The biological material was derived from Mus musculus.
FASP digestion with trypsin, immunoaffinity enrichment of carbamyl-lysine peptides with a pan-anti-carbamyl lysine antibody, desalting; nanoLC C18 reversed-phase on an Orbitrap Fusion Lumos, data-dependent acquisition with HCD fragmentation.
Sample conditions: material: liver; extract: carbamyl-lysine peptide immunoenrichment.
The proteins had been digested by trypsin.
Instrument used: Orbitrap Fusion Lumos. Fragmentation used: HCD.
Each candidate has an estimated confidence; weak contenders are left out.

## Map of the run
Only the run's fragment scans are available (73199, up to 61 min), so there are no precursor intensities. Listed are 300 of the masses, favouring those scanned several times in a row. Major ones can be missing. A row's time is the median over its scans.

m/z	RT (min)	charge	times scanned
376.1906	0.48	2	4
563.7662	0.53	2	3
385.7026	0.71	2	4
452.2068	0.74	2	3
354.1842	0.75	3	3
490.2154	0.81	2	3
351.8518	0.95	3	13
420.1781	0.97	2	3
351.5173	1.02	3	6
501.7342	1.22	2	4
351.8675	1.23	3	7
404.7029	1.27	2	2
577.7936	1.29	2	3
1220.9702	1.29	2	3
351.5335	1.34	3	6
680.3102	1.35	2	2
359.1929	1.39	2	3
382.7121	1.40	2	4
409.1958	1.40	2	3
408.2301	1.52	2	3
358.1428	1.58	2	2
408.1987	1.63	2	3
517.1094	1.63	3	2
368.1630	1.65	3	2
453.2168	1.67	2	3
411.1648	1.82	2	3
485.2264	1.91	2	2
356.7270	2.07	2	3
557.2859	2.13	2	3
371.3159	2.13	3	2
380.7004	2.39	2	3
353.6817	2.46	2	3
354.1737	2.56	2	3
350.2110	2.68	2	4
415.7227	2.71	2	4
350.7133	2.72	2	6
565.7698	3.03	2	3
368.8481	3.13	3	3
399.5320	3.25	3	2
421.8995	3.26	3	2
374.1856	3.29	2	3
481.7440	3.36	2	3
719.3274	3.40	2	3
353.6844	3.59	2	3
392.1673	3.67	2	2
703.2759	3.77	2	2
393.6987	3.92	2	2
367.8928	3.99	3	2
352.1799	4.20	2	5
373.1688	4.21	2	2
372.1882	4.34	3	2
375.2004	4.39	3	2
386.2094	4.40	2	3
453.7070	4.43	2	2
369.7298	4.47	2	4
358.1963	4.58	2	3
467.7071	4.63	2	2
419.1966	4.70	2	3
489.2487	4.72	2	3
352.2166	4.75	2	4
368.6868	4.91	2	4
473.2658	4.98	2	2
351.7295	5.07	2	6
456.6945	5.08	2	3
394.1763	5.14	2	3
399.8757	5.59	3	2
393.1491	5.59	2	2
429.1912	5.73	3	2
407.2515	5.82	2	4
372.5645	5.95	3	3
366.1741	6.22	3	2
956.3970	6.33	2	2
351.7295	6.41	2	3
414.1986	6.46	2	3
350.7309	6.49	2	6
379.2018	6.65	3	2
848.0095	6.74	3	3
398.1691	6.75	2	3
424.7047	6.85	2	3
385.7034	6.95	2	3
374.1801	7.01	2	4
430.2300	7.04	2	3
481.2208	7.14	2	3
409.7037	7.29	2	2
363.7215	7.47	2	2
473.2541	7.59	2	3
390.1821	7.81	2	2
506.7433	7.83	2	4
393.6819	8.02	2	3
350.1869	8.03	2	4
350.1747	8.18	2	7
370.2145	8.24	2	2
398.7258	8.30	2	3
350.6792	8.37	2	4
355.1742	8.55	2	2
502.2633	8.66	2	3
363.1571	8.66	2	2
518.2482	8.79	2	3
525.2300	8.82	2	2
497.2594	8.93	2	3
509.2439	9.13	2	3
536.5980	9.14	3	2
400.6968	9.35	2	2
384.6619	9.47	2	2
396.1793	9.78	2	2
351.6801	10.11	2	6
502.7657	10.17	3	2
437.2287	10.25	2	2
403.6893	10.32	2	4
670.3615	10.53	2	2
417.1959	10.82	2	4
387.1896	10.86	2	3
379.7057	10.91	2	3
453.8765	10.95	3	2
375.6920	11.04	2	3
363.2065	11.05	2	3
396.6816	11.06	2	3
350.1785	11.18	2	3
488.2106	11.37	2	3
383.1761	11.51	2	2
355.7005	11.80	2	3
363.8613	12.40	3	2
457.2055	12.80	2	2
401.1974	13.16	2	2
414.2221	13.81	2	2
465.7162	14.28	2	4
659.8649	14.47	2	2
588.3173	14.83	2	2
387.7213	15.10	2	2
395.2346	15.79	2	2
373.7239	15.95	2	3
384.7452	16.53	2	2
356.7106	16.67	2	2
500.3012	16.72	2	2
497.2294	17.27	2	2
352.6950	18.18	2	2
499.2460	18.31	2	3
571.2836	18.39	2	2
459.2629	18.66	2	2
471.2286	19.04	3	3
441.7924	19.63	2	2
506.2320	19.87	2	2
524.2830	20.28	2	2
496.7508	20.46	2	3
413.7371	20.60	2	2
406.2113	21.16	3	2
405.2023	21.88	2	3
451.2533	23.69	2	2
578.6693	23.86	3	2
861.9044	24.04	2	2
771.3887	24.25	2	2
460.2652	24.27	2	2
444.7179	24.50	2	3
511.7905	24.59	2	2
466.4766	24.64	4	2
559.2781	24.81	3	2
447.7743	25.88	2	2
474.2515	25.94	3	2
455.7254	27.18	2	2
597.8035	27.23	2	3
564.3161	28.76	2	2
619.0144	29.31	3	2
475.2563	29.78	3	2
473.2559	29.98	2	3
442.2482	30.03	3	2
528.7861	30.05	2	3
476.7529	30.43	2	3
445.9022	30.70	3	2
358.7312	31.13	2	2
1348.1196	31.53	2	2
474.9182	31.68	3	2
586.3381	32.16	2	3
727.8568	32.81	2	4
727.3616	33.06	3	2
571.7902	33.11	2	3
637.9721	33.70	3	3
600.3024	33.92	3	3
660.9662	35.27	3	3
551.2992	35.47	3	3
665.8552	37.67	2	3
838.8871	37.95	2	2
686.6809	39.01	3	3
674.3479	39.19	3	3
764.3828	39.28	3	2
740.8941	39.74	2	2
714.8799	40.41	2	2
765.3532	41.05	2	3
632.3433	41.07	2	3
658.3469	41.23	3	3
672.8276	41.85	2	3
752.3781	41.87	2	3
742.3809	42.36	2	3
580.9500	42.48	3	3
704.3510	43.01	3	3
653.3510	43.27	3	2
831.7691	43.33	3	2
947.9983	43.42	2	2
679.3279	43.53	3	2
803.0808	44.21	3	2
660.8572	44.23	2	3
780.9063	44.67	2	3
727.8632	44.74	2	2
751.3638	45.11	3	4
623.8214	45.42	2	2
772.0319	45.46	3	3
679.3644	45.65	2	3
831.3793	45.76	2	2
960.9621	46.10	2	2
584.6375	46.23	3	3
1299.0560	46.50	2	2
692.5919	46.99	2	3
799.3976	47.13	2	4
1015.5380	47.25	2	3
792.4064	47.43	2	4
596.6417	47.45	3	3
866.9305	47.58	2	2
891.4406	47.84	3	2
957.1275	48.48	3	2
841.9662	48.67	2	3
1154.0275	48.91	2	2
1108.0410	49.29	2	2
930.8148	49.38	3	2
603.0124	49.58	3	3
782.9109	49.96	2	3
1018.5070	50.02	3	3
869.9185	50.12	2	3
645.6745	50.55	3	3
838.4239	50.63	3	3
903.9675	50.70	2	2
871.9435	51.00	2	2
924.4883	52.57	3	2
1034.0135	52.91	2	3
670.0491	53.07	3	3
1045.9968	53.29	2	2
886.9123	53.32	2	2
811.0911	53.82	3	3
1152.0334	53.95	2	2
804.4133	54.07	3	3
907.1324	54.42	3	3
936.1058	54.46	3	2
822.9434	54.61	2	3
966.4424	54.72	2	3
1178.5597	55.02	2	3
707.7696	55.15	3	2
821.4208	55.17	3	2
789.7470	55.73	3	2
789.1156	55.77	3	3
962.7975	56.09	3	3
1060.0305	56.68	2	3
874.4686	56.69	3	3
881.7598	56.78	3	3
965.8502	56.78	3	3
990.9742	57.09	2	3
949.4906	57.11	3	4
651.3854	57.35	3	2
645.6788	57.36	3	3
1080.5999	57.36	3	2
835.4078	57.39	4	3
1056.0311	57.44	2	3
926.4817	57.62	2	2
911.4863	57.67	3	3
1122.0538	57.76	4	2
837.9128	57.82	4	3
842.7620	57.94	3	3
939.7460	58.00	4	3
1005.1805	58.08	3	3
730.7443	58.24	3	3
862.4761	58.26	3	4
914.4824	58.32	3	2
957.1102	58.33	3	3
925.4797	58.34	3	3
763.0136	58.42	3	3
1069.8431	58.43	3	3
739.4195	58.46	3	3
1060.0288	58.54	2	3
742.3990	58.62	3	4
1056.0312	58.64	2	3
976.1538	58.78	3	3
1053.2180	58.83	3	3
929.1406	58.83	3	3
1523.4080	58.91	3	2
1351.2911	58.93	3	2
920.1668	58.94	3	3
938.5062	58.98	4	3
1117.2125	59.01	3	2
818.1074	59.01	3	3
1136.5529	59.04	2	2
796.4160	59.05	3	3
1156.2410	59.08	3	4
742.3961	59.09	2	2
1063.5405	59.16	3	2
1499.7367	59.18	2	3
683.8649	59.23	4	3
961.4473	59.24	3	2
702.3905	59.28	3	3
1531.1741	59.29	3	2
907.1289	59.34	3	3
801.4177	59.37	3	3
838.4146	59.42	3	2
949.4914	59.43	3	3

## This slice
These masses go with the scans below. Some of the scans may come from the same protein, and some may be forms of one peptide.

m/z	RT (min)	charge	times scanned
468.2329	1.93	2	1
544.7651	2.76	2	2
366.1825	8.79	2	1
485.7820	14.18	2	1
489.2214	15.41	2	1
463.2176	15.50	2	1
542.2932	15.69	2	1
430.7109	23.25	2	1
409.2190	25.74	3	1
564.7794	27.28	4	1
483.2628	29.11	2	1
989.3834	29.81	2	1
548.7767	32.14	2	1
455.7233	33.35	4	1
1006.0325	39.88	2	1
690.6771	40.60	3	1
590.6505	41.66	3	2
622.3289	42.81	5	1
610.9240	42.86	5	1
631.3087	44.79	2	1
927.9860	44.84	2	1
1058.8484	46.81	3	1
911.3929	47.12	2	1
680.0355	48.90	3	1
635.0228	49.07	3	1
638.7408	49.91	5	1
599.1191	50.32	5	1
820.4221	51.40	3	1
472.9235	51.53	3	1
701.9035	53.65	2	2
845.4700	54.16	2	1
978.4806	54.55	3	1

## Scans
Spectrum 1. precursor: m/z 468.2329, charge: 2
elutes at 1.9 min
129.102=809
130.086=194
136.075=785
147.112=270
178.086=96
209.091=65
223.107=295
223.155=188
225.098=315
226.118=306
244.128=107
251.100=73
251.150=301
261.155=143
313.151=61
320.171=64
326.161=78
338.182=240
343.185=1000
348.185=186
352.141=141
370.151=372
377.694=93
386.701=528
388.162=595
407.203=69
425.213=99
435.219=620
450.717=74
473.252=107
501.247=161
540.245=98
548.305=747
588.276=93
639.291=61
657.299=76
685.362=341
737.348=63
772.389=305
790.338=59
Top candidate: YSHLSSNK (99%)
Source protein: Peroxisomal coenzyme A diphosphatase NUDT7 (Nudt7, Q99P30)
Matched peaks: {"129.102": "y(1)-H2O", "130.086": "y(1)-NH3", "136.075": "immonium Y", "147.112": "y(1)", "223.107": "a(2)", "223.155": "int. HL-CO", "225.098": "int. SH", "244.128": "y(2)-NH3", "251.100": "b(2)", "251.150": "int. HL", "261.155": "y(2)", "320.171": "int. SHL-H2O", "338.182": "int. SHL", "343.185": "y(6)²⁺", "348.185": "y(3)", "370.151": "b(3)-H2O", "377.694": "y(7)-H2O²⁺", "386.701": "y(7)²⁺", "388.162": "b(3)", "425.213": "int. SHLS", "435.219": "y(4)", "473.252": "a(4)", "501.247": "b(4)", "548.305": "y(5)", "588.276": "b(5)", "657.299": "b(6)-H2O", "685.362": "y(6)", "772.389": "y(7)"}

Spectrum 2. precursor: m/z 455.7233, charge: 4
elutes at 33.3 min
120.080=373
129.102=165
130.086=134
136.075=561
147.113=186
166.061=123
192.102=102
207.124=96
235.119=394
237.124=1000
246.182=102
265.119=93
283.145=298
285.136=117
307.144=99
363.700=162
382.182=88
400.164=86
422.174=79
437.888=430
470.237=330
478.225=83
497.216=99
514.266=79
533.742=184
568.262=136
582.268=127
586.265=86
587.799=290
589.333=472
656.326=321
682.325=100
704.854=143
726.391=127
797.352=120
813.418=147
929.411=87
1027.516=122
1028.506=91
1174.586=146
Top candidate: TYFPHFDVSHGSAQVK (99%)
Source protein: Hemoglobin subunit alpha (Hba, P01942) (or a close relative)
Matched peaks: {"120.080": "immonium F", "129.102": "y(1)-H2O", "130.086": "y(1)-NH3", "136.075": "immonium Y", "147.113": "y(1)", "207.124": "int. PH-CO", "235.119": "int. PH", "237.124": "a(2)", "246.182": "y(2)", "265.119": "b(2)", "285.136": "int. HF", "363.700": "y(7)²⁺", "400.164": "int. HFD", "437.888": "y(12)³⁺", "470.237": "y(13)³⁺", "497.216": "int. PHFD", "514.266": "y(10)²⁺", "587.799": "y(11)²⁺", "589.333": "y(6)", "656.326": "y(12)²⁺", "704.854": "y(13)²⁺", "726.391": "y(7)", "813.418": "y(8)", "1027.516": "y(10)", "1174.586": "y(11)"}

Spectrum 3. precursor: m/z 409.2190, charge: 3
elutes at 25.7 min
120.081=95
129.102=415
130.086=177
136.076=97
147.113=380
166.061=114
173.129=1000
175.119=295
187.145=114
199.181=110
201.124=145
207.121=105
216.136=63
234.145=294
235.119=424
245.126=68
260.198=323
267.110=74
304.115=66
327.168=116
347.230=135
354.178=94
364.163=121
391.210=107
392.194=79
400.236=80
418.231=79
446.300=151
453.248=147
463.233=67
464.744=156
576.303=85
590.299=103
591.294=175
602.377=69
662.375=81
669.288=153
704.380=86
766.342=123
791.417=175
Top candidate: SLPHEVTSDIK (98%)
Source protein: Cytochrome P450 2C37 (Cyp2c37, P56654)
Matched peaks: {"129.102": "y(1)-H2O", "130.086": "y(1)-NH3", "147.113": "y(1)", "173.129": "a(2)", "201.124": "b(2)", "260.198": "y(2)", "304.115": "int. TSD", "364.163": "int. PHE", "463.233": "int. PHEV", "464.744": "y(8)²⁺", "662.375": "y(6)", "791.417": "y(7)"}

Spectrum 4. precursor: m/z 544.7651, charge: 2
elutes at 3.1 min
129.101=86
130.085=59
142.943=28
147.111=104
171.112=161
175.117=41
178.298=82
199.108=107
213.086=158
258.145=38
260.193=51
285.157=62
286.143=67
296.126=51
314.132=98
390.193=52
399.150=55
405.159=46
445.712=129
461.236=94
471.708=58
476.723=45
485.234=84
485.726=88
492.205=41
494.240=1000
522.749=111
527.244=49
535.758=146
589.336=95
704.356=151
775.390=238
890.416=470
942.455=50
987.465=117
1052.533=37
Top candidate: TPDADKANEK (99%)
Source protein: Heat shock protein 105 kDa (Hsph1, Q61699)
Matched peaks: {"129.101": "y(1)-H2O", "130.085": "y(1)-NH3", "147.111": "y(1)", "171.112": "a(2)", "199.108": "b(2)", "213.086": "int. PD", "258.145": "y(2)-H2O", "286.143": "a(3)", "296.126": "b(3)-H2O", "314.132": "b(3)", "390.193": "y(3)", "399.150": "int. PDAD", "445.712": "y(8)²⁺", "461.236": "y(4)", "471.708": "b(9)²⁺", "485.234": "y(9)-H2O²⁺", "485.726": "y(9)-NH3²⁺", "494.240": "y(9)²⁺", "527.244": "int. PDADK", "535.758": "precursor-H2O²⁺", "589.336": "y(5)", "704.356": "y(6)", "775.390": "y(7)", "890.416": "y(8)", "987.465": "y(9)"}

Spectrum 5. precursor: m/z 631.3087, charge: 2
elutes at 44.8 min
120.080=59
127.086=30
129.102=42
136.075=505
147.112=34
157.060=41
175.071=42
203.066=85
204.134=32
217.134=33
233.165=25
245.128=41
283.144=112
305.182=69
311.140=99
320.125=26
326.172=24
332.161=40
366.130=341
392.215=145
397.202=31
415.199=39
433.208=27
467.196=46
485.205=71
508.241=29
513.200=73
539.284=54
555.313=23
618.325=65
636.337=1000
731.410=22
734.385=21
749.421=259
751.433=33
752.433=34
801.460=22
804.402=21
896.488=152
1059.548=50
Top candidate: SDYFIPFSTGK (99%)
Source protein: Cytochrome P450 2C37 (Cyp2c37, P56654)
Matched peaks: {"120.080": "immonium F", "129.102": "y(1)-H2O", "136.075": "immonium Y", "147.112": "y(1)", "175.071": "a(2)", "203.066": "b(2)", "204.134": "y(2)", "217.134": "int. PF-CO", "245.128": "int. PF", "283.144": "int. YF-CO", "305.182": "y(3)", "311.140": "int. YF", "332.161": "int. PFS", "366.130": "b(3)", "392.215": "y(4)", "433.208": "int. PFST", "485.205": "a(4)", "513.200": "b(4)", "539.284": "y(5)", "618.325": "y(6)-H2O", "636.337": "y(6)", "731.410": "y(7)-H2O", "749.421": "y(7)", "896.488": "y(8)", "1059.548": "y(9)"}

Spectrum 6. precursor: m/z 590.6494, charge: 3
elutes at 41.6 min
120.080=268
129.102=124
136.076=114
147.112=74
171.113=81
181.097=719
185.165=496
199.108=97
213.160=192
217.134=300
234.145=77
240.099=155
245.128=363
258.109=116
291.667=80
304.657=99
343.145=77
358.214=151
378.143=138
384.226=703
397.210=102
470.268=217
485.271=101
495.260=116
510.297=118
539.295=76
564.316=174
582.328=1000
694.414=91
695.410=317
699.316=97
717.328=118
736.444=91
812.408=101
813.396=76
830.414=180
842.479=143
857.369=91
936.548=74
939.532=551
Top candidate: QDILLMKPYFITC(+57.02)K (55%)
Source protein: Differentially expressed in FDCP 8 (Def8, Q99J78), if the peptide is right
Matched peaks: {"120.080": "immonium F", "129.102": "y(1)-H2O", "136.076": "immonium Y", "147.112": "y(1)", "812.408": "b(13)²⁺", "813.396": "y(6)-H2O", "842.479": "b(7)", "939.532": "b(8)"}

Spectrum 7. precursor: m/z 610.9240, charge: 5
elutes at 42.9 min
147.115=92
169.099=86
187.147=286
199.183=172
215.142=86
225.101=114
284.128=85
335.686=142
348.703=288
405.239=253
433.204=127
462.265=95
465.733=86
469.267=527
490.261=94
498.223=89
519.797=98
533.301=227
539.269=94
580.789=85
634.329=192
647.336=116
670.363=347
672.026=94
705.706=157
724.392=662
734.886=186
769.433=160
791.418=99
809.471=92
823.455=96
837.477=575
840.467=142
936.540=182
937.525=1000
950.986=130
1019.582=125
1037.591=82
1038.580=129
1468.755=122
Top candidate: LLSHC(+57.02)LLVTLASHHPADFTPAVHASLDK (90%)
Source protein: Hemoglobin subunit alpha (Hba, P01942) (or a close relative)
Matched peaks: {"147.115": "y(1)", "169.099": "int. PA", "187.147": "int. TL-CO", "199.183": "a(2)", "215.142": "int. TL", "225.101": "int. SH", "284.128": "int. PAD", "335.686": "y(6)²⁺", "433.204": "int. ASHH", "462.265": "y(4)", "469.267": "y(9)²⁺", "490.261": "y(14)³⁺", "498.223": "int. LSHC(+57.02)", "519.797": "y(10)²⁺", "533.301": "y(5)", "634.329": "y(18)³⁺", "670.363": "y(6)", "672.026": "y(19)³⁺", "705.706": "y(20)³⁺", "724.392": "b(6)", "734.886": "y(14)²⁺", "769.433": "y(7)", "823.455": "y(8)-NH3", "837.477": "b(7)", "840.467": "y(8)", "936.540": "b(8)", "937.525": "y(9)", "950.986": "y(18)²⁺", "1019.582": "b(9)-H2O", "1037.591": "b(9)", "1038.580": "y(10)", "1468.755": "y(14)"}

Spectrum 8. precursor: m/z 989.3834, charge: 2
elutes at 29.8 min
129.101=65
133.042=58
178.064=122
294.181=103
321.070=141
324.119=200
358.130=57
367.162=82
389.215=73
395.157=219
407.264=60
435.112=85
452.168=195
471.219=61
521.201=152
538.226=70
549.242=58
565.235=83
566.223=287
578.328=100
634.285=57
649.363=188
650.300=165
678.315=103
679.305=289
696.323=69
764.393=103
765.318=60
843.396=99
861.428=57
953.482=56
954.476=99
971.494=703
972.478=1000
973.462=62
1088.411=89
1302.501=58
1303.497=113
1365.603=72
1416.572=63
Top candidate: C(+57.02)C(+57.02)NQLDVC(+57.02)YDTC(+57.02)GANK (90%)
Source protein: Group XIIB secretory phospholipase A2-like protein (Pla2g12b, Q99P27)
Matched peaks: {"129.101": "y(1)-H2O", "133.042": "a(1)", "321.070": "b(2)", "389.215": "y(4)", "435.112": "b(3)", "549.242": "y(5)", "650.300": "y(6)", "765.318": "y(7)", "1088.411": "y(9)", "1302.501": "y(11)"}

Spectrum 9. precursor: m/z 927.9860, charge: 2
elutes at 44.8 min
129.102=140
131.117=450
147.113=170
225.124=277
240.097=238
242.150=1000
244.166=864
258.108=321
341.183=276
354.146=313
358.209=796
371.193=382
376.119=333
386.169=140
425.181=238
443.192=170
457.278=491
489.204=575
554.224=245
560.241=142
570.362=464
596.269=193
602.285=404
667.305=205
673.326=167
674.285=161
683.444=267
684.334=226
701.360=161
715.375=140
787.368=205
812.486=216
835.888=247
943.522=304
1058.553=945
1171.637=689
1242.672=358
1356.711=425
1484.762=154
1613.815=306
Top candidate: LQEQNAIDMEIIVNPK (99%)
Source protein: UTP--glucose-1-phosphate uridylyltransferase (Ugp2, Q91ZJ5)
Matched peaks: {"129.102": "y(1)-H2O", "147.113": "y(1)", "225.124": "b(2)-NH3", "240.097": "int. QE-H2O", "242.150": "b(2)", "244.166": "y(2)", "258.108": "int. QE", "341.183": "y(3)-NH3", "358.209": "y(3)", "371.193": "b(3)", "376.119": "int. DME", "386.169": "int. QEQ", "457.278": "y(4)", "489.204": "int. IDME", "570.362": "y(5)", "596.269": "b(5)-NH3", "667.305": "b(6)-NH3", "683.444": "y(6)", "684.334": "b(6)", "812.486": "y(7)", "943.522": "y(8)", "1058.553": "y(9)", "1171.637": "y(10)", "1242.672": "y(11)", "1356.711": "y(12)", "1484.762": "y(13)", "1613.815": "y(14)"}

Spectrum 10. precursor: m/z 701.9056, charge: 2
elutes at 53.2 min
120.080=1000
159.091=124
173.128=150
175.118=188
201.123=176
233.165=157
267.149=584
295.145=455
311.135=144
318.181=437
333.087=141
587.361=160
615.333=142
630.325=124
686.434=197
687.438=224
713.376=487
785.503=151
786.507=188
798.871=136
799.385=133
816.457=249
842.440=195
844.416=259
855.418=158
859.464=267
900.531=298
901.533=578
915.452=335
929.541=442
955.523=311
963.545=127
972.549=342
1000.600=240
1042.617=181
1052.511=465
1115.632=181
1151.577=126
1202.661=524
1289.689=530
Top candidate: GLFIIDDK(+57.02)GVLR (35%)
Source protein: Peroxiredoxin-4 (Prdx4, O08807), if the peptide is right
Matched peaks: {"120.080": "immonium F", "175.118": "y(1)", "318.181": "b(3)", "842.440": "y(7)-NH3", "859.464": "y(7)", "955.523": "y(8)-NH3", "972.549": "y(8)"}

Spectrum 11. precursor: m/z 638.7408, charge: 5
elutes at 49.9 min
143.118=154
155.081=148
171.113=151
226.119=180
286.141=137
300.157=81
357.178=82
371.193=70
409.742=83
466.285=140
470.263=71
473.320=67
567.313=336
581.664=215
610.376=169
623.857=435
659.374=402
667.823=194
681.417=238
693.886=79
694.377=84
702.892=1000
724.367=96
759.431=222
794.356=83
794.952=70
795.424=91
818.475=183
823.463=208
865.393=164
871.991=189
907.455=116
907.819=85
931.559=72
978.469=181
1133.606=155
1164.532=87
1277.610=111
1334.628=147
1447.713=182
Top candidate: VADALANAAGHLDDLPGALSALSDLHAHK(+57.02)LR (70%)
Source protein: a variant or close relative of Hemoglobin subunit alpha (Hba, P01942), if the peptide is right
Matched peaks: {"143.118": "a(2)", "155.081": "int. PG", "171.113": "b(2)", "226.119": "int. PGA", "286.141": "b(3)", "300.157": "int. DAL", "357.178": "b(4)", "371.193": "int. ADAL", "409.742": "y(6)²⁺", "466.285": "y(7)²⁺", "470.263": "b(5)", "473.320": "y(3)", "567.313": "y(9)²⁺", "581.664": "y(16)³⁺", "610.376": "y(4)", "623.857": "y(10)²⁺", "659.374": "y(11)²⁺", "667.823": "b(14)²⁺", "681.417": "y(5)", "693.886": "y(12)-H2O²⁺", "694.377": "y(12)-NH3²⁺", "702.892": "y(12)²⁺", "724.367": "b(15)²⁺", "759.431": "y(13)²⁺", "794.952": "y(14)²⁺", "818.475": "y(6)", "823.463": "y(15)²⁺", "871.991": "y(16)²⁺", "931.559": "y(7)", "1334.628": "b(14)", "1447.713": "b(15)"}

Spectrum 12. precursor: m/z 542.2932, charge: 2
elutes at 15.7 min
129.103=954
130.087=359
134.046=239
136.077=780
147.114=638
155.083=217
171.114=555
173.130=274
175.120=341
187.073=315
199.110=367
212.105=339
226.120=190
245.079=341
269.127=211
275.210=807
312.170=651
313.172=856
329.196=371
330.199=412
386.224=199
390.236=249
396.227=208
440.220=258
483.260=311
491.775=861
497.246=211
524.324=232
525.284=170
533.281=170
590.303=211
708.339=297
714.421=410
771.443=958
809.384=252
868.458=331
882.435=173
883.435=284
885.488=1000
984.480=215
Top candidate: TPNGPNIDKK (99%)
Source protein: Heat shock protein 105 kDa (Hsph1, Q61699)
Matched peaks: {"129.103": "y(1)-H2O", "130.087": "y(1)-NH3", "147.114": "y(1)", "155.083": "int. GP", "171.114": "a(2)", "199.110": "b(2)", "212.105": "int. PN", "269.127": "int. PNG", "275.210": "y(2)", "386.224": "y(7)²⁺", "390.236": "y(3)", "440.220": "int. PNID", "483.260": "y(9)-NH3²⁺", "491.775": "y(9)²⁺", "714.421": "y(6)", "771.443": "y(7)", "809.384": "b(8)", "868.458": "y(8)-NH3", "885.488": "y(8)"}

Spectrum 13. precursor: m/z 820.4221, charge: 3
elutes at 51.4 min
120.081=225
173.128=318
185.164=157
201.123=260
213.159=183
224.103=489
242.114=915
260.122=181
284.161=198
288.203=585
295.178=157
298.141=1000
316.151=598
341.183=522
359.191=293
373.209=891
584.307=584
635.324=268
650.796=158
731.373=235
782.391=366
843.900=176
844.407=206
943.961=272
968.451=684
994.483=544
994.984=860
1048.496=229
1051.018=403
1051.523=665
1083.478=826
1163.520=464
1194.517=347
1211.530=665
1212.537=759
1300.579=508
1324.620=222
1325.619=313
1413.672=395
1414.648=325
Top candidate: GTTVITSLSSVLHDSTEFPNPEK (90%)
Source protein: Cytochrome P450 2C37 (Cyp2c37, P56654)
Matched peaks: {"120.081": "immonium F", "173.128": "int. TV-CO", "185.164": "int. VI-CO", "201.123": "int. TV", "213.159": "int. VI", "242.114": "b(3)-H2O", "260.122": "b(3)", "341.183": "b(4)-H2O", "359.191": "b(4)", "373.209": "y(3)", "584.307": "y(5)", "650.796": "y(11)²⁺", "731.373": "y(6)", "843.900": "y(15)²⁺", "844.407": "y(15)²⁺+i", "943.961": "y(17)²⁺", "994.483": "y(18)²⁺", "994.984": "y(18)²⁺+i", "1048.496": "y(9)", "1051.018": "y(19)²⁺", "1051.523": "y(19)²⁺+i", "1163.520": "y(10)", "1300.579": "y(11)", "1413.672": "y(12)"}

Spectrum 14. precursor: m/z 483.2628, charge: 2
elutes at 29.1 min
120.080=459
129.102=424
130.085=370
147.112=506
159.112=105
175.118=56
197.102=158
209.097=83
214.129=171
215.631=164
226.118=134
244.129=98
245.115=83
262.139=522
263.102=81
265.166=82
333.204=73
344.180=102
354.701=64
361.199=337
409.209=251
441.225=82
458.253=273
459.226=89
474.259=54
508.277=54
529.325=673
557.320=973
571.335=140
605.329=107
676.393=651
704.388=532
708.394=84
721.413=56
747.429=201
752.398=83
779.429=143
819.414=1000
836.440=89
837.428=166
Top candidate: GRFPVFDK (99%)
Source protein: Cytochrome P450 2C37 (Cyp2c37, P56654)
Matched peaks: {"120.080": "immonium F", "129.102": "y(1)-H2O", "130.085": "y(1)-NH3", "147.112": "y(1)", "197.102": "b(2)-NH3", "214.129": "b(2)", "244.129": "y(2)-H2O", "245.115": "y(2)-NH3", "262.139": "y(2)", "263.102": "int. FD", "333.204": "a(3)", "344.180": "b(6)-NH3²⁺", "361.199": "b(3)", "409.209": "y(3)", "441.225": "b(4)-NH3", "458.253": "b(4)", "459.226": "int. PVFD", "474.259": "precursor-H2O²⁺", "508.277": "y(4)", "529.325": "a(5)", "557.320": "b(5)", "605.329": "y(5)", "676.393": "a(6)", "704.388": "b(6)", "752.398": "y(6)", "819.414": "b(7)"}

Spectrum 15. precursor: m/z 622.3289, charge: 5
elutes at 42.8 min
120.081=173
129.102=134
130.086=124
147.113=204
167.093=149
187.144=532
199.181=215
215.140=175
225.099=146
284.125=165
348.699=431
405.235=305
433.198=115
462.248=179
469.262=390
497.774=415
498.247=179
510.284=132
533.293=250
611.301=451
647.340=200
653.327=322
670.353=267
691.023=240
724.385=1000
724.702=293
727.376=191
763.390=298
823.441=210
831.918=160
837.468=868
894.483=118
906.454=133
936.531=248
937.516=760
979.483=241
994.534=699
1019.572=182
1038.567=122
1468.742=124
Top candidate: LLSHC(+57.02)LLVTLASHH(+57.02)PADFTPAVHASLDK (45%) / LLSHC(+57.02)LLVTLASHHPAD(+57.02)FTPAVHASLDK (15%) / LLSHC(+57.02)LLVTLASHHPADFTPAVH(+57.02)ASLDK (10%) / LLSHC(+57.02)LLVTLASH(+57.02)HPADFTPAVHASLDK (5%)
The doubt is over which residue is modified.
Source protein: Hemoglobin subunit alpha (Hba, P01942) (or a close relative), if the peptide is right
Matched peaks (top candidate): {"120.081": "immonium F", "129.102": "y(1)-H2O", "130.086": "y(1)-NH3", "147.113": "y(1)", "187.144": "int. TL-CO", "199.181": "a(2)", "215.140": "int. TL", "225.099": "int. SH", "284.125": "int. PAD", "462.248": "y(4)", "469.262": "y(9)²⁺", "510.284": "b(9)-H2O²⁺", "533.293": "y(5)", "611.301": "b(5)", "653.327": "y(18)³⁺", "670.353": "y(6)", "691.023": "y(19)³⁺", "724.385": "b(6)", "724.702": "y(20)³⁺", "823.441": "y(8)-NH3", "831.918": "y(15)²⁺", "837.468": "b(7)", "936.531": "b(8)", "937.516": "y(9)", "979.483": "y(18)²⁺", "1019.572": "b(9)-H2O", "1038.567": "y(10)", "1468.742": "y(14)"}

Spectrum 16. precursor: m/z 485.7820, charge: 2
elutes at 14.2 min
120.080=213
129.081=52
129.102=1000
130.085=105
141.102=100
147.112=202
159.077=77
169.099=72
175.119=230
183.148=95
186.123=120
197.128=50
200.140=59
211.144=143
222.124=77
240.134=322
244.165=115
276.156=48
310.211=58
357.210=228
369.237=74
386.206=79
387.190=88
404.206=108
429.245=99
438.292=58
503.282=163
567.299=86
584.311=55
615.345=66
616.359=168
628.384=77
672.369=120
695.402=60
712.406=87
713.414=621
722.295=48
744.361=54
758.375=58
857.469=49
Top candidate: EKPLVQEK (99%)
Source protein: Zyxin (Zyx, Q62523)
Matched peaks: {"129.102": "y(1)-H2O", "130.085": "y(1)-NH3", "147.112": "y(1)", "240.134": "b(2)-H2O", "276.156": "y(2)", "310.211": "int. PLV", "357.210": "y(6)²⁺", "386.206": "y(3)-H2O", "387.190": "y(3)-NH3", "404.206": "y(3)", "503.282": "y(4)", "616.359": "y(5)", "695.402": "b(6)", "713.414": "y(6)"}

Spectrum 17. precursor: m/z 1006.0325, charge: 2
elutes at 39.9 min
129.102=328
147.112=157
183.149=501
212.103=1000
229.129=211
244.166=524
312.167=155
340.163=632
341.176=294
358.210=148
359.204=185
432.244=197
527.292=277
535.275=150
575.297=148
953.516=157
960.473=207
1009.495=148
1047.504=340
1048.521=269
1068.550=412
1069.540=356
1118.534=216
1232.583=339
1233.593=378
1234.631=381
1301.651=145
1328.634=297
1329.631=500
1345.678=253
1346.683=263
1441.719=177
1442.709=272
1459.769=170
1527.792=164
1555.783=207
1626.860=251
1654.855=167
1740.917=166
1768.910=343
Against scan 9, the neutral mass is about 156.09 Da heavier. Shared peaks include scan 9's y(1), y(2) and y(3). Shifted by that mass: scan 9's b(3) to 527.292 (b(4) here).
Top candidate: RLQEQNAIDMEIIVNPK (99%)
Source protein: UTP--glucose-1-phosphate uridylyltransferase (Ugp2, Q91ZJ5)
Matched peaks: {"129.102": "y(1)-H2O", "147.112": "y(1)", "244.166": "y(2)", "341.176": "y(3)-NH3", "358.210": "y(3)", "527.292": "b(4)", "953.516": "b(8)", "1068.550": "b(9)", "1328.634": "b(11)", "1441.719": "b(12)"}

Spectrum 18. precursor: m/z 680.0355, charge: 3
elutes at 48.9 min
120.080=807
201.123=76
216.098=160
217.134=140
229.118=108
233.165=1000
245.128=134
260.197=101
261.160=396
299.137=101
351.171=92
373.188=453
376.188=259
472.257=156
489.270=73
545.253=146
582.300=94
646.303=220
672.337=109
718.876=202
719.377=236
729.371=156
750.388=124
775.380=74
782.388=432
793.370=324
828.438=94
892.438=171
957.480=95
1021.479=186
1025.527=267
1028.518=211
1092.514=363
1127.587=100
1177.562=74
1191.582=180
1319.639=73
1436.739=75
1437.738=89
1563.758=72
Top candidate: FIDLIPNSLPHEVTSDIK (90%)
Source protein: Cytochrome P450 2C37 (Cyp2c37, P56654)
Matched peaks: {"120.080": "immonium F", "233.165": "a(2)", "260.197": "y(2)", "261.160": "b(2)", "299.137": "int. PNS", "376.188": "b(3)", "489.270": "b(4)", "718.876": "y(13)²⁺", "719.377": "y(13)²⁺+i", "1025.527": "y(9)", "1436.739": "y(13)", "1437.738": "y(13)+i"}
Probable second peptide in the scan: FLSQPFQVAEVFTGHM(+15.99)GK [z=3] - y(3) 351.171, y(5) 545.253, y(6) 646.303, y(7) 793.370, y(8) 892.438, y(9) 1021.479, y(10) 1092.514, y(11) 1191.582, y(12) 1319.639, y(14) 1563.758

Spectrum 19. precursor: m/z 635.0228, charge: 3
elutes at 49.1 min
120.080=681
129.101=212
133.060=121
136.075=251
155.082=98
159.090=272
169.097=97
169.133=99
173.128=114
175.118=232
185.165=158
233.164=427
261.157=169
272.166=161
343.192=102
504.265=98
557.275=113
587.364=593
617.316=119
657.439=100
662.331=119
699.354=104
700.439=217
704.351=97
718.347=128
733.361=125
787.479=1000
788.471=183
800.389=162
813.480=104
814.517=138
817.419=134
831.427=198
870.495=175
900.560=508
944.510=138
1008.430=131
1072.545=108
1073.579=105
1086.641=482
Top candidate: IFNTNNLWISLGAVK(+57.02)R (35%)
Source protein: UTP--glucose-1-phosphate uridylyltransferase (Ugp2, Q91ZJ5), if the peptide is right
Matched peaks: {"120.080": "immonium F", "159.090": "immonium W", "175.118": "y(1)", "233.164": "a(2)", "261.157": "b(2)", "587.364": "y(5)", "700.439": "y(6)", "787.479": "y(7)", "800.389": "b(7)-NH3", "817.419": "b(7)", "900.560": "y(8)", "1086.641": "y(9)"}

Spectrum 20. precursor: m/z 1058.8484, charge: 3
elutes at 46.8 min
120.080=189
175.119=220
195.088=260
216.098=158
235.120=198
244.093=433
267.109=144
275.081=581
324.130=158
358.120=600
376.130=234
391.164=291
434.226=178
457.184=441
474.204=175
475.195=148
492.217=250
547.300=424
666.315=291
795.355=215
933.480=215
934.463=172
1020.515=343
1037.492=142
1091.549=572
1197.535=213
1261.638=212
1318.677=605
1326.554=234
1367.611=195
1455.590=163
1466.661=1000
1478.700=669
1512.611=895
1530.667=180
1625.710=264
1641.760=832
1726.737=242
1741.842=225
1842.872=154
Top candidate: GHESVIYSTIWSPHIPGC(+57.02)FASASGDQTLR via the M+1 peak (60%)
Source protein: Peroxisomal targeting signal 2 receptor (Pex7, P97865), if the peptide is right
Matched peaks: {"120.080": "immonium F", "175.119": "y(1)", "195.088": "b(2)", "216.098": "int. ASG", "324.130": "b(3)", "492.217": "b(5)-H2O", "934.463": "y(9)", "1466.661": "y(14)"}

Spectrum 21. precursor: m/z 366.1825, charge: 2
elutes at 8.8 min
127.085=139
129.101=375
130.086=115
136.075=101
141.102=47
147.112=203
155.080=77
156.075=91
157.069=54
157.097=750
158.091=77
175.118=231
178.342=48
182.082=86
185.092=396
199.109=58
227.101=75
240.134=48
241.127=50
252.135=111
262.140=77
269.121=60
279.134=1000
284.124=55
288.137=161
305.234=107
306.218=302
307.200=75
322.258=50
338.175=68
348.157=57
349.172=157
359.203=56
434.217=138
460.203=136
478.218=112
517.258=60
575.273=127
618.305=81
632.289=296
Top candidate: VGPESDK (99%)
Source protein: Fibrinogen gamma chain (Fgg, Q8VCM7)
Matched peaks: {"127.085": "int. GP-CO", "129.101": "a(2)", "130.086": "y(1)-NH3", "147.112": "y(1)", "155.080": "int. GP", "157.097": "b(2)", "199.109": "int. PE-CO", "227.101": "int. PE", "262.140": "y(2)", "279.134": "y(5)-H2O²⁺", "284.124": "int. GPE", "288.137": "y(5)²⁺", "349.172": "y(3)", "460.203": "y(4)-H2O", "478.218": "y(4)", "575.273": "y(5)", "632.289": "y(6)"}

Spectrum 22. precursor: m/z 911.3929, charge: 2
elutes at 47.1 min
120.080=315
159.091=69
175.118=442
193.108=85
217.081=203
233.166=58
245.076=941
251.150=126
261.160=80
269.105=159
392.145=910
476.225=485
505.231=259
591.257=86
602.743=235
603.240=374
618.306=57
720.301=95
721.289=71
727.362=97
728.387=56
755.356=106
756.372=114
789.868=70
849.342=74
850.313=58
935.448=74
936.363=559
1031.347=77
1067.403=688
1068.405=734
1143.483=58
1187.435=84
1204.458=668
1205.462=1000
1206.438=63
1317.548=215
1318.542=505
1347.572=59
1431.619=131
Top candidate: DEFLLHMSEEDWDR (99%)
Source protein: (3R)-3-hydroxyacyl-CoA dehydrogenase (Hsd17b8, P50171)
Matched peaks: {"120.080": "immonium F", "159.091": "immonium W", "175.118": "y(1)", "217.081": "a(2)", "233.166": "int. FL-CO", "245.076": "b(2)", "251.150": "int. LH", "261.160": "int. FL", "269.105": "int. HM", "392.145": "b(3)", "476.225": "y(3)", "505.231": "b(4)", "591.257": "y(4)", "602.743": "y(9)²⁺", "618.306": "b(5)", "720.301": "y(5)", "849.342": "y(6)", "936.363": "y(7)", "1067.403": "y(8)", "1068.405": "y(8)+i", "1187.435": "y(9)-NH3", "1204.458": "y(9)", "1317.548": "y(10)"}

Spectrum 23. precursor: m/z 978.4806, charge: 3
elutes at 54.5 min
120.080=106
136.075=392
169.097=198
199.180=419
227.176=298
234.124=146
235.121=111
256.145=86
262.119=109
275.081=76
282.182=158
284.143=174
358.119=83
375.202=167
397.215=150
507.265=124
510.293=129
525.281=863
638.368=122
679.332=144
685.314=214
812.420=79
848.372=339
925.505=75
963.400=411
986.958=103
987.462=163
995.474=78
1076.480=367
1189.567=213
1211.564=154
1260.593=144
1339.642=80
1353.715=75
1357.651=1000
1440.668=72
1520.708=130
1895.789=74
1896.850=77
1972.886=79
Top candidate: ILSSPWLQIC(+57.02)NTYPALLDYC(+57.02)PGSHK (90%)
Source protein: Cytochrome P450 2C37 (Cyp2c37, P56654)
Matched peaks: {"136.075": "immonium Y", "169.097": "int. PA", "199.180": "a(2)", "227.176": "b(2)", "275.081": "int. C(+57.02)N", "282.182": "int. PAL", "507.265": "y(5)-H2O", "510.293": "int. PALLD", "525.281": "y(5)", "638.368": "int. PWLQI", "679.332": "y(12)²⁺", "685.314": "y(6)", "848.372": "y(7)", "925.505": "b(8)", "963.400": "y(8)", "1076.480": "y(9)", "1189.567": "y(10)", "1260.593": "y(11)", "1339.642": "y(12)-H2O", "1357.651": "y(12)", "1520.708": "y(13)"}

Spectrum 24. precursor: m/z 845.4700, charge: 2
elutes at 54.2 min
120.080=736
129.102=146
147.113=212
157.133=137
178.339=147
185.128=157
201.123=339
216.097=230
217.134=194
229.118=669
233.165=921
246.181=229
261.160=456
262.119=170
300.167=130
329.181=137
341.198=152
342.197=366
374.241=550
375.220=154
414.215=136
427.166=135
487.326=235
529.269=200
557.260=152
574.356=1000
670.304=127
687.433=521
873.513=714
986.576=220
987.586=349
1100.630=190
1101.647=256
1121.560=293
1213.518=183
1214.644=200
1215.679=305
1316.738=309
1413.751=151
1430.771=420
Top candidate: IFNTNNLWISLGAVK (99%)
Source protein: UTP--glucose-1-phosphate uridylyltransferase (Ugp2, Q91ZJ5)
Matched peaks: {"120.080": "immonium F", "129.102": "y(1)-H2O", "147.113": "y(1)", "201.123": "int. IS", "216.097": "int. NT", "233.165": "a(2)", "246.181": "y(2)", "261.160": "b(2)", "262.119": "int. FN", "329.181": "int. SLGA", "374.241": "y(4)", "414.215": "int. NLW", "487.326": "y(5)", "574.356": "y(6)", "687.433": "y(7)", "873.513": "y(8)", "1100.630": "y(10)"}

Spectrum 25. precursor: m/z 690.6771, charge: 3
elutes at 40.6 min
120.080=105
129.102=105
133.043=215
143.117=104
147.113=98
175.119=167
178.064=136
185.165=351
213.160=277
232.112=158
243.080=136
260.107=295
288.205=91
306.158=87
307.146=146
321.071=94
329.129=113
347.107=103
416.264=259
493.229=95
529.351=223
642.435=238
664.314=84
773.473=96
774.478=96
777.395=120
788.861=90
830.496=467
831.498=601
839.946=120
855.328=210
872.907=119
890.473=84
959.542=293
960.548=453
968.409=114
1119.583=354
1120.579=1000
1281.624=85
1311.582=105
Top candidate: IVIPAHQTEILSC(+57.02)DWC(+57.02)K (99%)
Source protein: Peroxisomal targeting signal 2 receptor (Pex7, P97865)
Matched peaks: {"147.113": "y(1)", "185.165": "a(2)", "213.160": "b(2)", "307.146": "y(2)", "493.229": "y(3)", "788.861": "y(12)²⁺", "855.328": "y(6)", "872.907": "y(14)²⁺", "968.409": "y(7)", "1311.582": "y(10)"}
Probable second peptide in the scan: VC(+57.02)C(+57.02)EGMLIQLR [z=2] - b(2) 260.107, y(2) 288.205, y(3) 416.264, y(4) 529.351, y(5) 642.435, y(7) 830.496, y(8) 959.542, y(9) 1119.583

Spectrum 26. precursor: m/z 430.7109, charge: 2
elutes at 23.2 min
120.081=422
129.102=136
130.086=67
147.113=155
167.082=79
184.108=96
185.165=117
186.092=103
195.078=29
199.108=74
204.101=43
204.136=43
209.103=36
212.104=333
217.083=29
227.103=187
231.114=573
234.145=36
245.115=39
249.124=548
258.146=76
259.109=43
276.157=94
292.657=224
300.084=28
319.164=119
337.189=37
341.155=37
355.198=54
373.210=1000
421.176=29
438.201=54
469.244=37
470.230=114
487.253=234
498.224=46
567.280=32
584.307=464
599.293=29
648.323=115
Top candidate: EFPNPEK (99%)
Source protein: Cytochrome P450 2C37 (Cyp2c37, P56654) (or a close relative)
Matched peaks: {"120.081": "immonium F", "129.102": "y(1)-H2O", "130.086": "y(1)-NH3", "147.113": "y(1)", "184.108": "int. PN-CO", "199.108": "int. PE-CO", "212.104": "int. PN", "227.103": "int. PE", "249.124": "a(2)", "258.146": "y(2)-H2O", "259.109": "b(2)-H2O", "276.157": "y(2)", "292.657": "y(5)²⁺", "355.198": "y(3)-H2O", "373.210": "y(3)", "438.201": "int. PNPE", "469.244": "y(4)-H2O", "470.230": "y(4)-NH3", "487.253": "y(4)", "567.280": "y(5)-NH3", "584.307": "y(5)"}

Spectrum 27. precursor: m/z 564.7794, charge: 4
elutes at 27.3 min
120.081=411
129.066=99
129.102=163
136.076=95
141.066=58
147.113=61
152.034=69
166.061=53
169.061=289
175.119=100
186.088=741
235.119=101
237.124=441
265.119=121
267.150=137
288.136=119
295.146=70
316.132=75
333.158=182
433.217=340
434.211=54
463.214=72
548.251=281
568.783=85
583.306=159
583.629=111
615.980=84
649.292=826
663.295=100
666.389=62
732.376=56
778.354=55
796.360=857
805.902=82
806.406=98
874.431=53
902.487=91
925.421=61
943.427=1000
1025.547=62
Top candidate: TYFPHFDVSHGSAQVK(+57.02)GHGK (30%)
Source protein: Hemoglobin subunit alpha (Hba, P01942) (or a close relative), if the peptide is right
Matched peaks: {"120.081": "immonium F", "129.102": "y(1)-H2O", "136.076": "immonium Y", "147.113": "y(1)", "237.124": "a(2)", "265.119": "b(2)", "732.376": "y(14)²⁺", "805.902": "y(15)²⁺", "806.406": "y(15)²⁺+i", "874.431": "y(16)²⁺", "1025.547": "y(10)"}

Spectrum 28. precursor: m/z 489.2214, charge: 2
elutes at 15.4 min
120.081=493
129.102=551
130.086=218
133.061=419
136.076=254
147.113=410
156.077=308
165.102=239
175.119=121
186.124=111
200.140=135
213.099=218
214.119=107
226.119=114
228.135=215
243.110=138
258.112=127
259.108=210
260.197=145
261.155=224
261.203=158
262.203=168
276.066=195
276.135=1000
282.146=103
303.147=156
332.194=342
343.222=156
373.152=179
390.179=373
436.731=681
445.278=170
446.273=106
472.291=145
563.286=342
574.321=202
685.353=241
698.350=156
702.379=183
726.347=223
Top candidate: DC(+57.02)QEIANK (99%)
Source protein: Fibrinogen gamma chain (Fgg, Q8VCM7)
Matched peaks: {"129.102": "y(1)-H2O", "130.086": "y(1)-NH3", "147.113": "y(1)", "261.155": "y(2)", "276.066": "b(2)", "332.194": "y(3)", "445.278": "y(4)", "574.321": "y(5)", "685.353": "y(6)-NH3", "702.379": "y(6)"}

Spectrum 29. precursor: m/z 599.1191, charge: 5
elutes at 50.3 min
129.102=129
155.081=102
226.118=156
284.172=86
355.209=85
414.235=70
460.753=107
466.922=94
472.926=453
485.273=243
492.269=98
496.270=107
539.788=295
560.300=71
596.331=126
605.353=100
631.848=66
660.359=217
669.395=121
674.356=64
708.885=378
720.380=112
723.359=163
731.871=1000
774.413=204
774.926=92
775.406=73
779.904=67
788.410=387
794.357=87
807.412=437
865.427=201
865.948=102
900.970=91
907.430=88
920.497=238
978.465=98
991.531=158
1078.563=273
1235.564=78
Top candidate: KVADALANAAGHLDDLPGALSALSDLHAHK (99%)
Source protein: a variant or close relative of Hemoglobin subunit alpha (Hba, P01942)
Matched peaks: {"129.102": "y(1)-H2O", "155.081": "int. PG", "226.118": "int. PGA", "284.172": "y(2)", "355.209": "y(3)", "414.235": "b(4)", "460.753": "y(8)²⁺", "472.926": "y(14)³⁺", "485.273": "b(5)", "492.269": "y(4)", "496.270": "y(9)²⁺", "539.788": "y(10)²⁺", "560.300": "b(12)²⁺", "596.331": "y(11)²⁺", "605.353": "y(5)", "631.848": "y(12)²⁺", "660.359": "y(13)²⁺", "669.395": "b(7)", "674.356": "b(14)²⁺", "708.885": "y(14)²⁺", "720.380": "y(6)", "723.359": "b(15)-NH3²⁺", "731.871": "b(15)²⁺", "779.904": "b(16)-NH3²⁺", "788.410": "b(16)²⁺", "807.412": "y(7)", "900.970": "b(19)²⁺", "920.497": "y(8)", "991.531": "y(9)", "1078.563": "y(10)"}

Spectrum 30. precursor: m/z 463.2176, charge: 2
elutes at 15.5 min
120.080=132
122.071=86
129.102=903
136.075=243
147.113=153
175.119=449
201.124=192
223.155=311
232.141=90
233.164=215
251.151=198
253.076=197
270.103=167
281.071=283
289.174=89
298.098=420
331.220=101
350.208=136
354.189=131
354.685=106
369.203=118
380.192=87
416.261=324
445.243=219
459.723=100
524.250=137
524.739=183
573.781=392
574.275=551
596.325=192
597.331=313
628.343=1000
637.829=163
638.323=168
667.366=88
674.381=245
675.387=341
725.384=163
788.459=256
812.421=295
Top candidate: C(+57.02)HPDLAGR (95%)
Source protein: 2-oxo-4-hydroxy-4-carboxy-5-ureidoimidazoline decarboxylase (Urad, Q283N4)
Matched peaks: {"175.119": "y(1)", "232.141": "y(2)", "270.103": "a(2)", "298.098": "b(2)", "416.261": "y(4)", "628.343": "y(6)"}

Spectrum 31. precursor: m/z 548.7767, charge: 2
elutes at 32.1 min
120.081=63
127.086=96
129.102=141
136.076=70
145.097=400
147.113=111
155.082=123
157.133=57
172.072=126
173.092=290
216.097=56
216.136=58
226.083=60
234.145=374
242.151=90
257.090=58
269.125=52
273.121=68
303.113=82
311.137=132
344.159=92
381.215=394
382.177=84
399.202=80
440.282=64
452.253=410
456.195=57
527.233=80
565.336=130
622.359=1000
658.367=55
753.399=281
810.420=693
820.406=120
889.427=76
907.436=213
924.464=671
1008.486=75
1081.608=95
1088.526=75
Top candidate: ATNGMGLAFSK (99%)
Source protein: Cytochrome P450 2C37 (Cyp2c37, P56654)
Matched peaks: {"120.081": "immonium F", "129.102": "y(1)-H2O", "145.097": "a(2)", "147.113": "y(1)", "155.082": "b(2)-H2O", "172.072": "int. NG", "173.092": "b(2)", "216.097": "int. TN", "216.136": "y(2)-H2O", "234.145": "y(2)", "242.151": "int. GLA", "269.125": "b(3)-H2O", "273.121": "int. TNG", "303.113": "int. NGM", "344.159": "b(4)", "381.215": "y(3)", "452.253": "y(4)", "565.336": "y(5)", "622.359": "y(6)", "753.399": "y(7)", "810.420": "y(8)", "907.436": "y(9)-NH3", "924.464": "y(9)", "1008.486": "y(10)-NH3"}

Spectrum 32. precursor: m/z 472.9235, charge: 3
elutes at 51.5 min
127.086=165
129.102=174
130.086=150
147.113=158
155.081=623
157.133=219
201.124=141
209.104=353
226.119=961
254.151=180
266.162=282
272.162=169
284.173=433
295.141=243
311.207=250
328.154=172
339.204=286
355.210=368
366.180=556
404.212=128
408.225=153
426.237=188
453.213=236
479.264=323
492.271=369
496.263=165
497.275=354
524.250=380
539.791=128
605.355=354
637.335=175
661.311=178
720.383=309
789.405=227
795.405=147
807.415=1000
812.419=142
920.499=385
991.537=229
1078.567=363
Compared with scan 29, this peptide measures about 1574.81 Da lighter. Shared peaks include that scan's y(4), y(5), y(6), y(7), y(8), y(9), y(10) and y(10)²⁺.
Top candidate: PGALSALSDLHAHK (99%)
Source protein: Hemoglobin subunit alpha (Hba, P01942) (or a close relative)
Matched peaks: {"127.086": "a(2)", "129.102": "y(1)-H2O", "130.086": "y(1)-NH3", "147.113": "y(1)", "155.081": "b(2)", "201.124": "int. LS", "209.104": "int. HA", "226.119": "b(3)", "254.151": "int. ALS-H2O", "266.162": "y(2)-H2O", "272.162": "int. ALS", "284.173": "y(2)", "311.207": "a(4)", "339.204": "b(4)", "355.210": "y(3)", "366.180": "int. DLH", "404.212": "y(7)²⁺", "408.225": "b(5)-H2O", "426.237": "b(5)", "453.213": "int. SDLH", "479.264": "b(6)-H2O", "492.271": "y(4)", "497.275": "b(6)", "539.791": "y(10)²⁺", "605.355": "y(5)", "720.383": "y(6)", "789.405": "y(7)-H2O", "807.415": "y(7)", "812.419": "b(9)", "920.499": "y(8)", "991.537": "y(9)", "1078.567": "y(10)"}

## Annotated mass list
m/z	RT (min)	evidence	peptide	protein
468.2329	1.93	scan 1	YSHLSSNK	Nudt7
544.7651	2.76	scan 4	TPDADKANEK	Hsph1
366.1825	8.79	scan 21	VGPESDK	Fgg
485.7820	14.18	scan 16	EKPLVQEK	Zyx
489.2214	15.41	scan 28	DC(+57.02)QEIANK	Fgg
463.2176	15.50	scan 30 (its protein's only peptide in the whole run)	C(+57.02)HPDLAGR	Urad (rests on one peptide)
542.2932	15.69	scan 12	TPNGPNIDKK	Hsph1
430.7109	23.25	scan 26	EFPNPEK	Cyp2c37 (or a close relative)
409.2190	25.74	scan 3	SLPHEVTSDIK	Cyp2c37
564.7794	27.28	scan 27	TYFPHFDVSHGSAQVK(+57.02)GHGK (only a guess)	Hba (or a close relative), if the peptide is right
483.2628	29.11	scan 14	GRFPVFDK	Cyp2c37
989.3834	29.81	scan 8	C(+57.02)C(+57.02)NQLDVC(+57.02)YDTC(+57.02)GANK	Pla2g12b
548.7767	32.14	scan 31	ATNGMGLAFSK	Cyp2c37
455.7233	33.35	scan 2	TYFPHFDVSHGSAQVK	Hba (or a close relative)
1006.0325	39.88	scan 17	RLQEQNAIDMEIIVNPK	Ugp2
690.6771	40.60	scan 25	IVIPAHQTEILSC(+57.02)DWC(+57.02)K	Pex7
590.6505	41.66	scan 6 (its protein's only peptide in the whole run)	QDILLMKPYFITC(+57.02)K (uncertain)	Def8, if the peptide is right (rests on one peptide)
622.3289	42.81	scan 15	LLSHC(+57.02)LLVTLASHH(+57.02)PADFTPAVHASLDK (only a guess)	Hba (or a close relative), if the peptide is right
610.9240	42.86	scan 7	LLSHC(+57.02)LLVTLASHHPADFTPAVHASLDK	Hba (or a close relative)
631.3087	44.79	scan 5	SDYFIPFSTGK	Cyp2c37
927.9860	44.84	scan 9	LQEQNAIDMEIIVNPK	Ugp2
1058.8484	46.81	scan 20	GHESVIYSTIWSPHIPGC(+57.02)FASASGDQTLR via the M+1 peak (uncertain)	Pex7, if the peptide is right
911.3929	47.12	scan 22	DEFLLHMSEEDWDR	Hsd17b8
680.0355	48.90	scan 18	FIDLIPNSLPHEVTSDIK	Cyp2c37
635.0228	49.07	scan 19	IFNTNNLWISLGAVK(+57.02)R (only a guess)	Ugp2, if the peptide is right
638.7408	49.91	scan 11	VADALANAAGHLDDLPGALSALSDLHAHK(+57.02)LR (uncertain)	a variant or close relative of Hba, if the peptide is right
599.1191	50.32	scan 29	KVADALANAAGHLDDLPGALSALSDLHAHK	a variant or close relative of Hba
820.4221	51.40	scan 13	GTTVITSLSSVLHDSTEFPNPEK	Cyp2c37
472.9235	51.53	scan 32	PGALSALSDLHAHK	Hba (or a close relative)
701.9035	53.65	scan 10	GLFIIDDK(+57.02)GVLR (only a guess)	Prdx4, if the peptide is right
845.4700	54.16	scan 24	IFNTNNLWISLGAVK	Ugp2
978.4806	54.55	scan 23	ILSSPWLQIC(+57.02)NTYPALLDYC(+57.02)PGSHK	Cyp2c37

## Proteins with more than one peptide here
- Scans 2, 7, 29 and 32: 4 peptides of Hemoglobin subunit alpha (Hba, P01942) or of its close relatives. Scans 11, 15 and 27 may belong here too.
- Scans 3, 5, 13, 14, 18, 23, 26 and 31: 8 peptides of Cytochrome P450 2C37 (Cyp2c37, P56654). These scans cover residues 98-116, 207-231, 358-375, 384-406 and 422-432 of its 490 residues. 1 of the peptides could also come from a close relative.
- Scans 4 and 12: 2 peptides of Heat shock protein 105 kDa (Hsph1, Q61699). These scans cover residues 568-577 and 816-825 of its 858 residues.
- Scans 9, 17 and 24: 3 peptides of UTP--glucose-1-phosphate uridylyltransferase (Ugp2, Q91ZJ5). These scans cover residues 326-357 of its 508 residues. Scan 19 may belong here too.
- Scans 21 and 28: 2 peptides of Fibrinogen gamma chain (Fgg, Q8VCM7). These scans cover residues 177-184 and 292-298 of its 436 residues.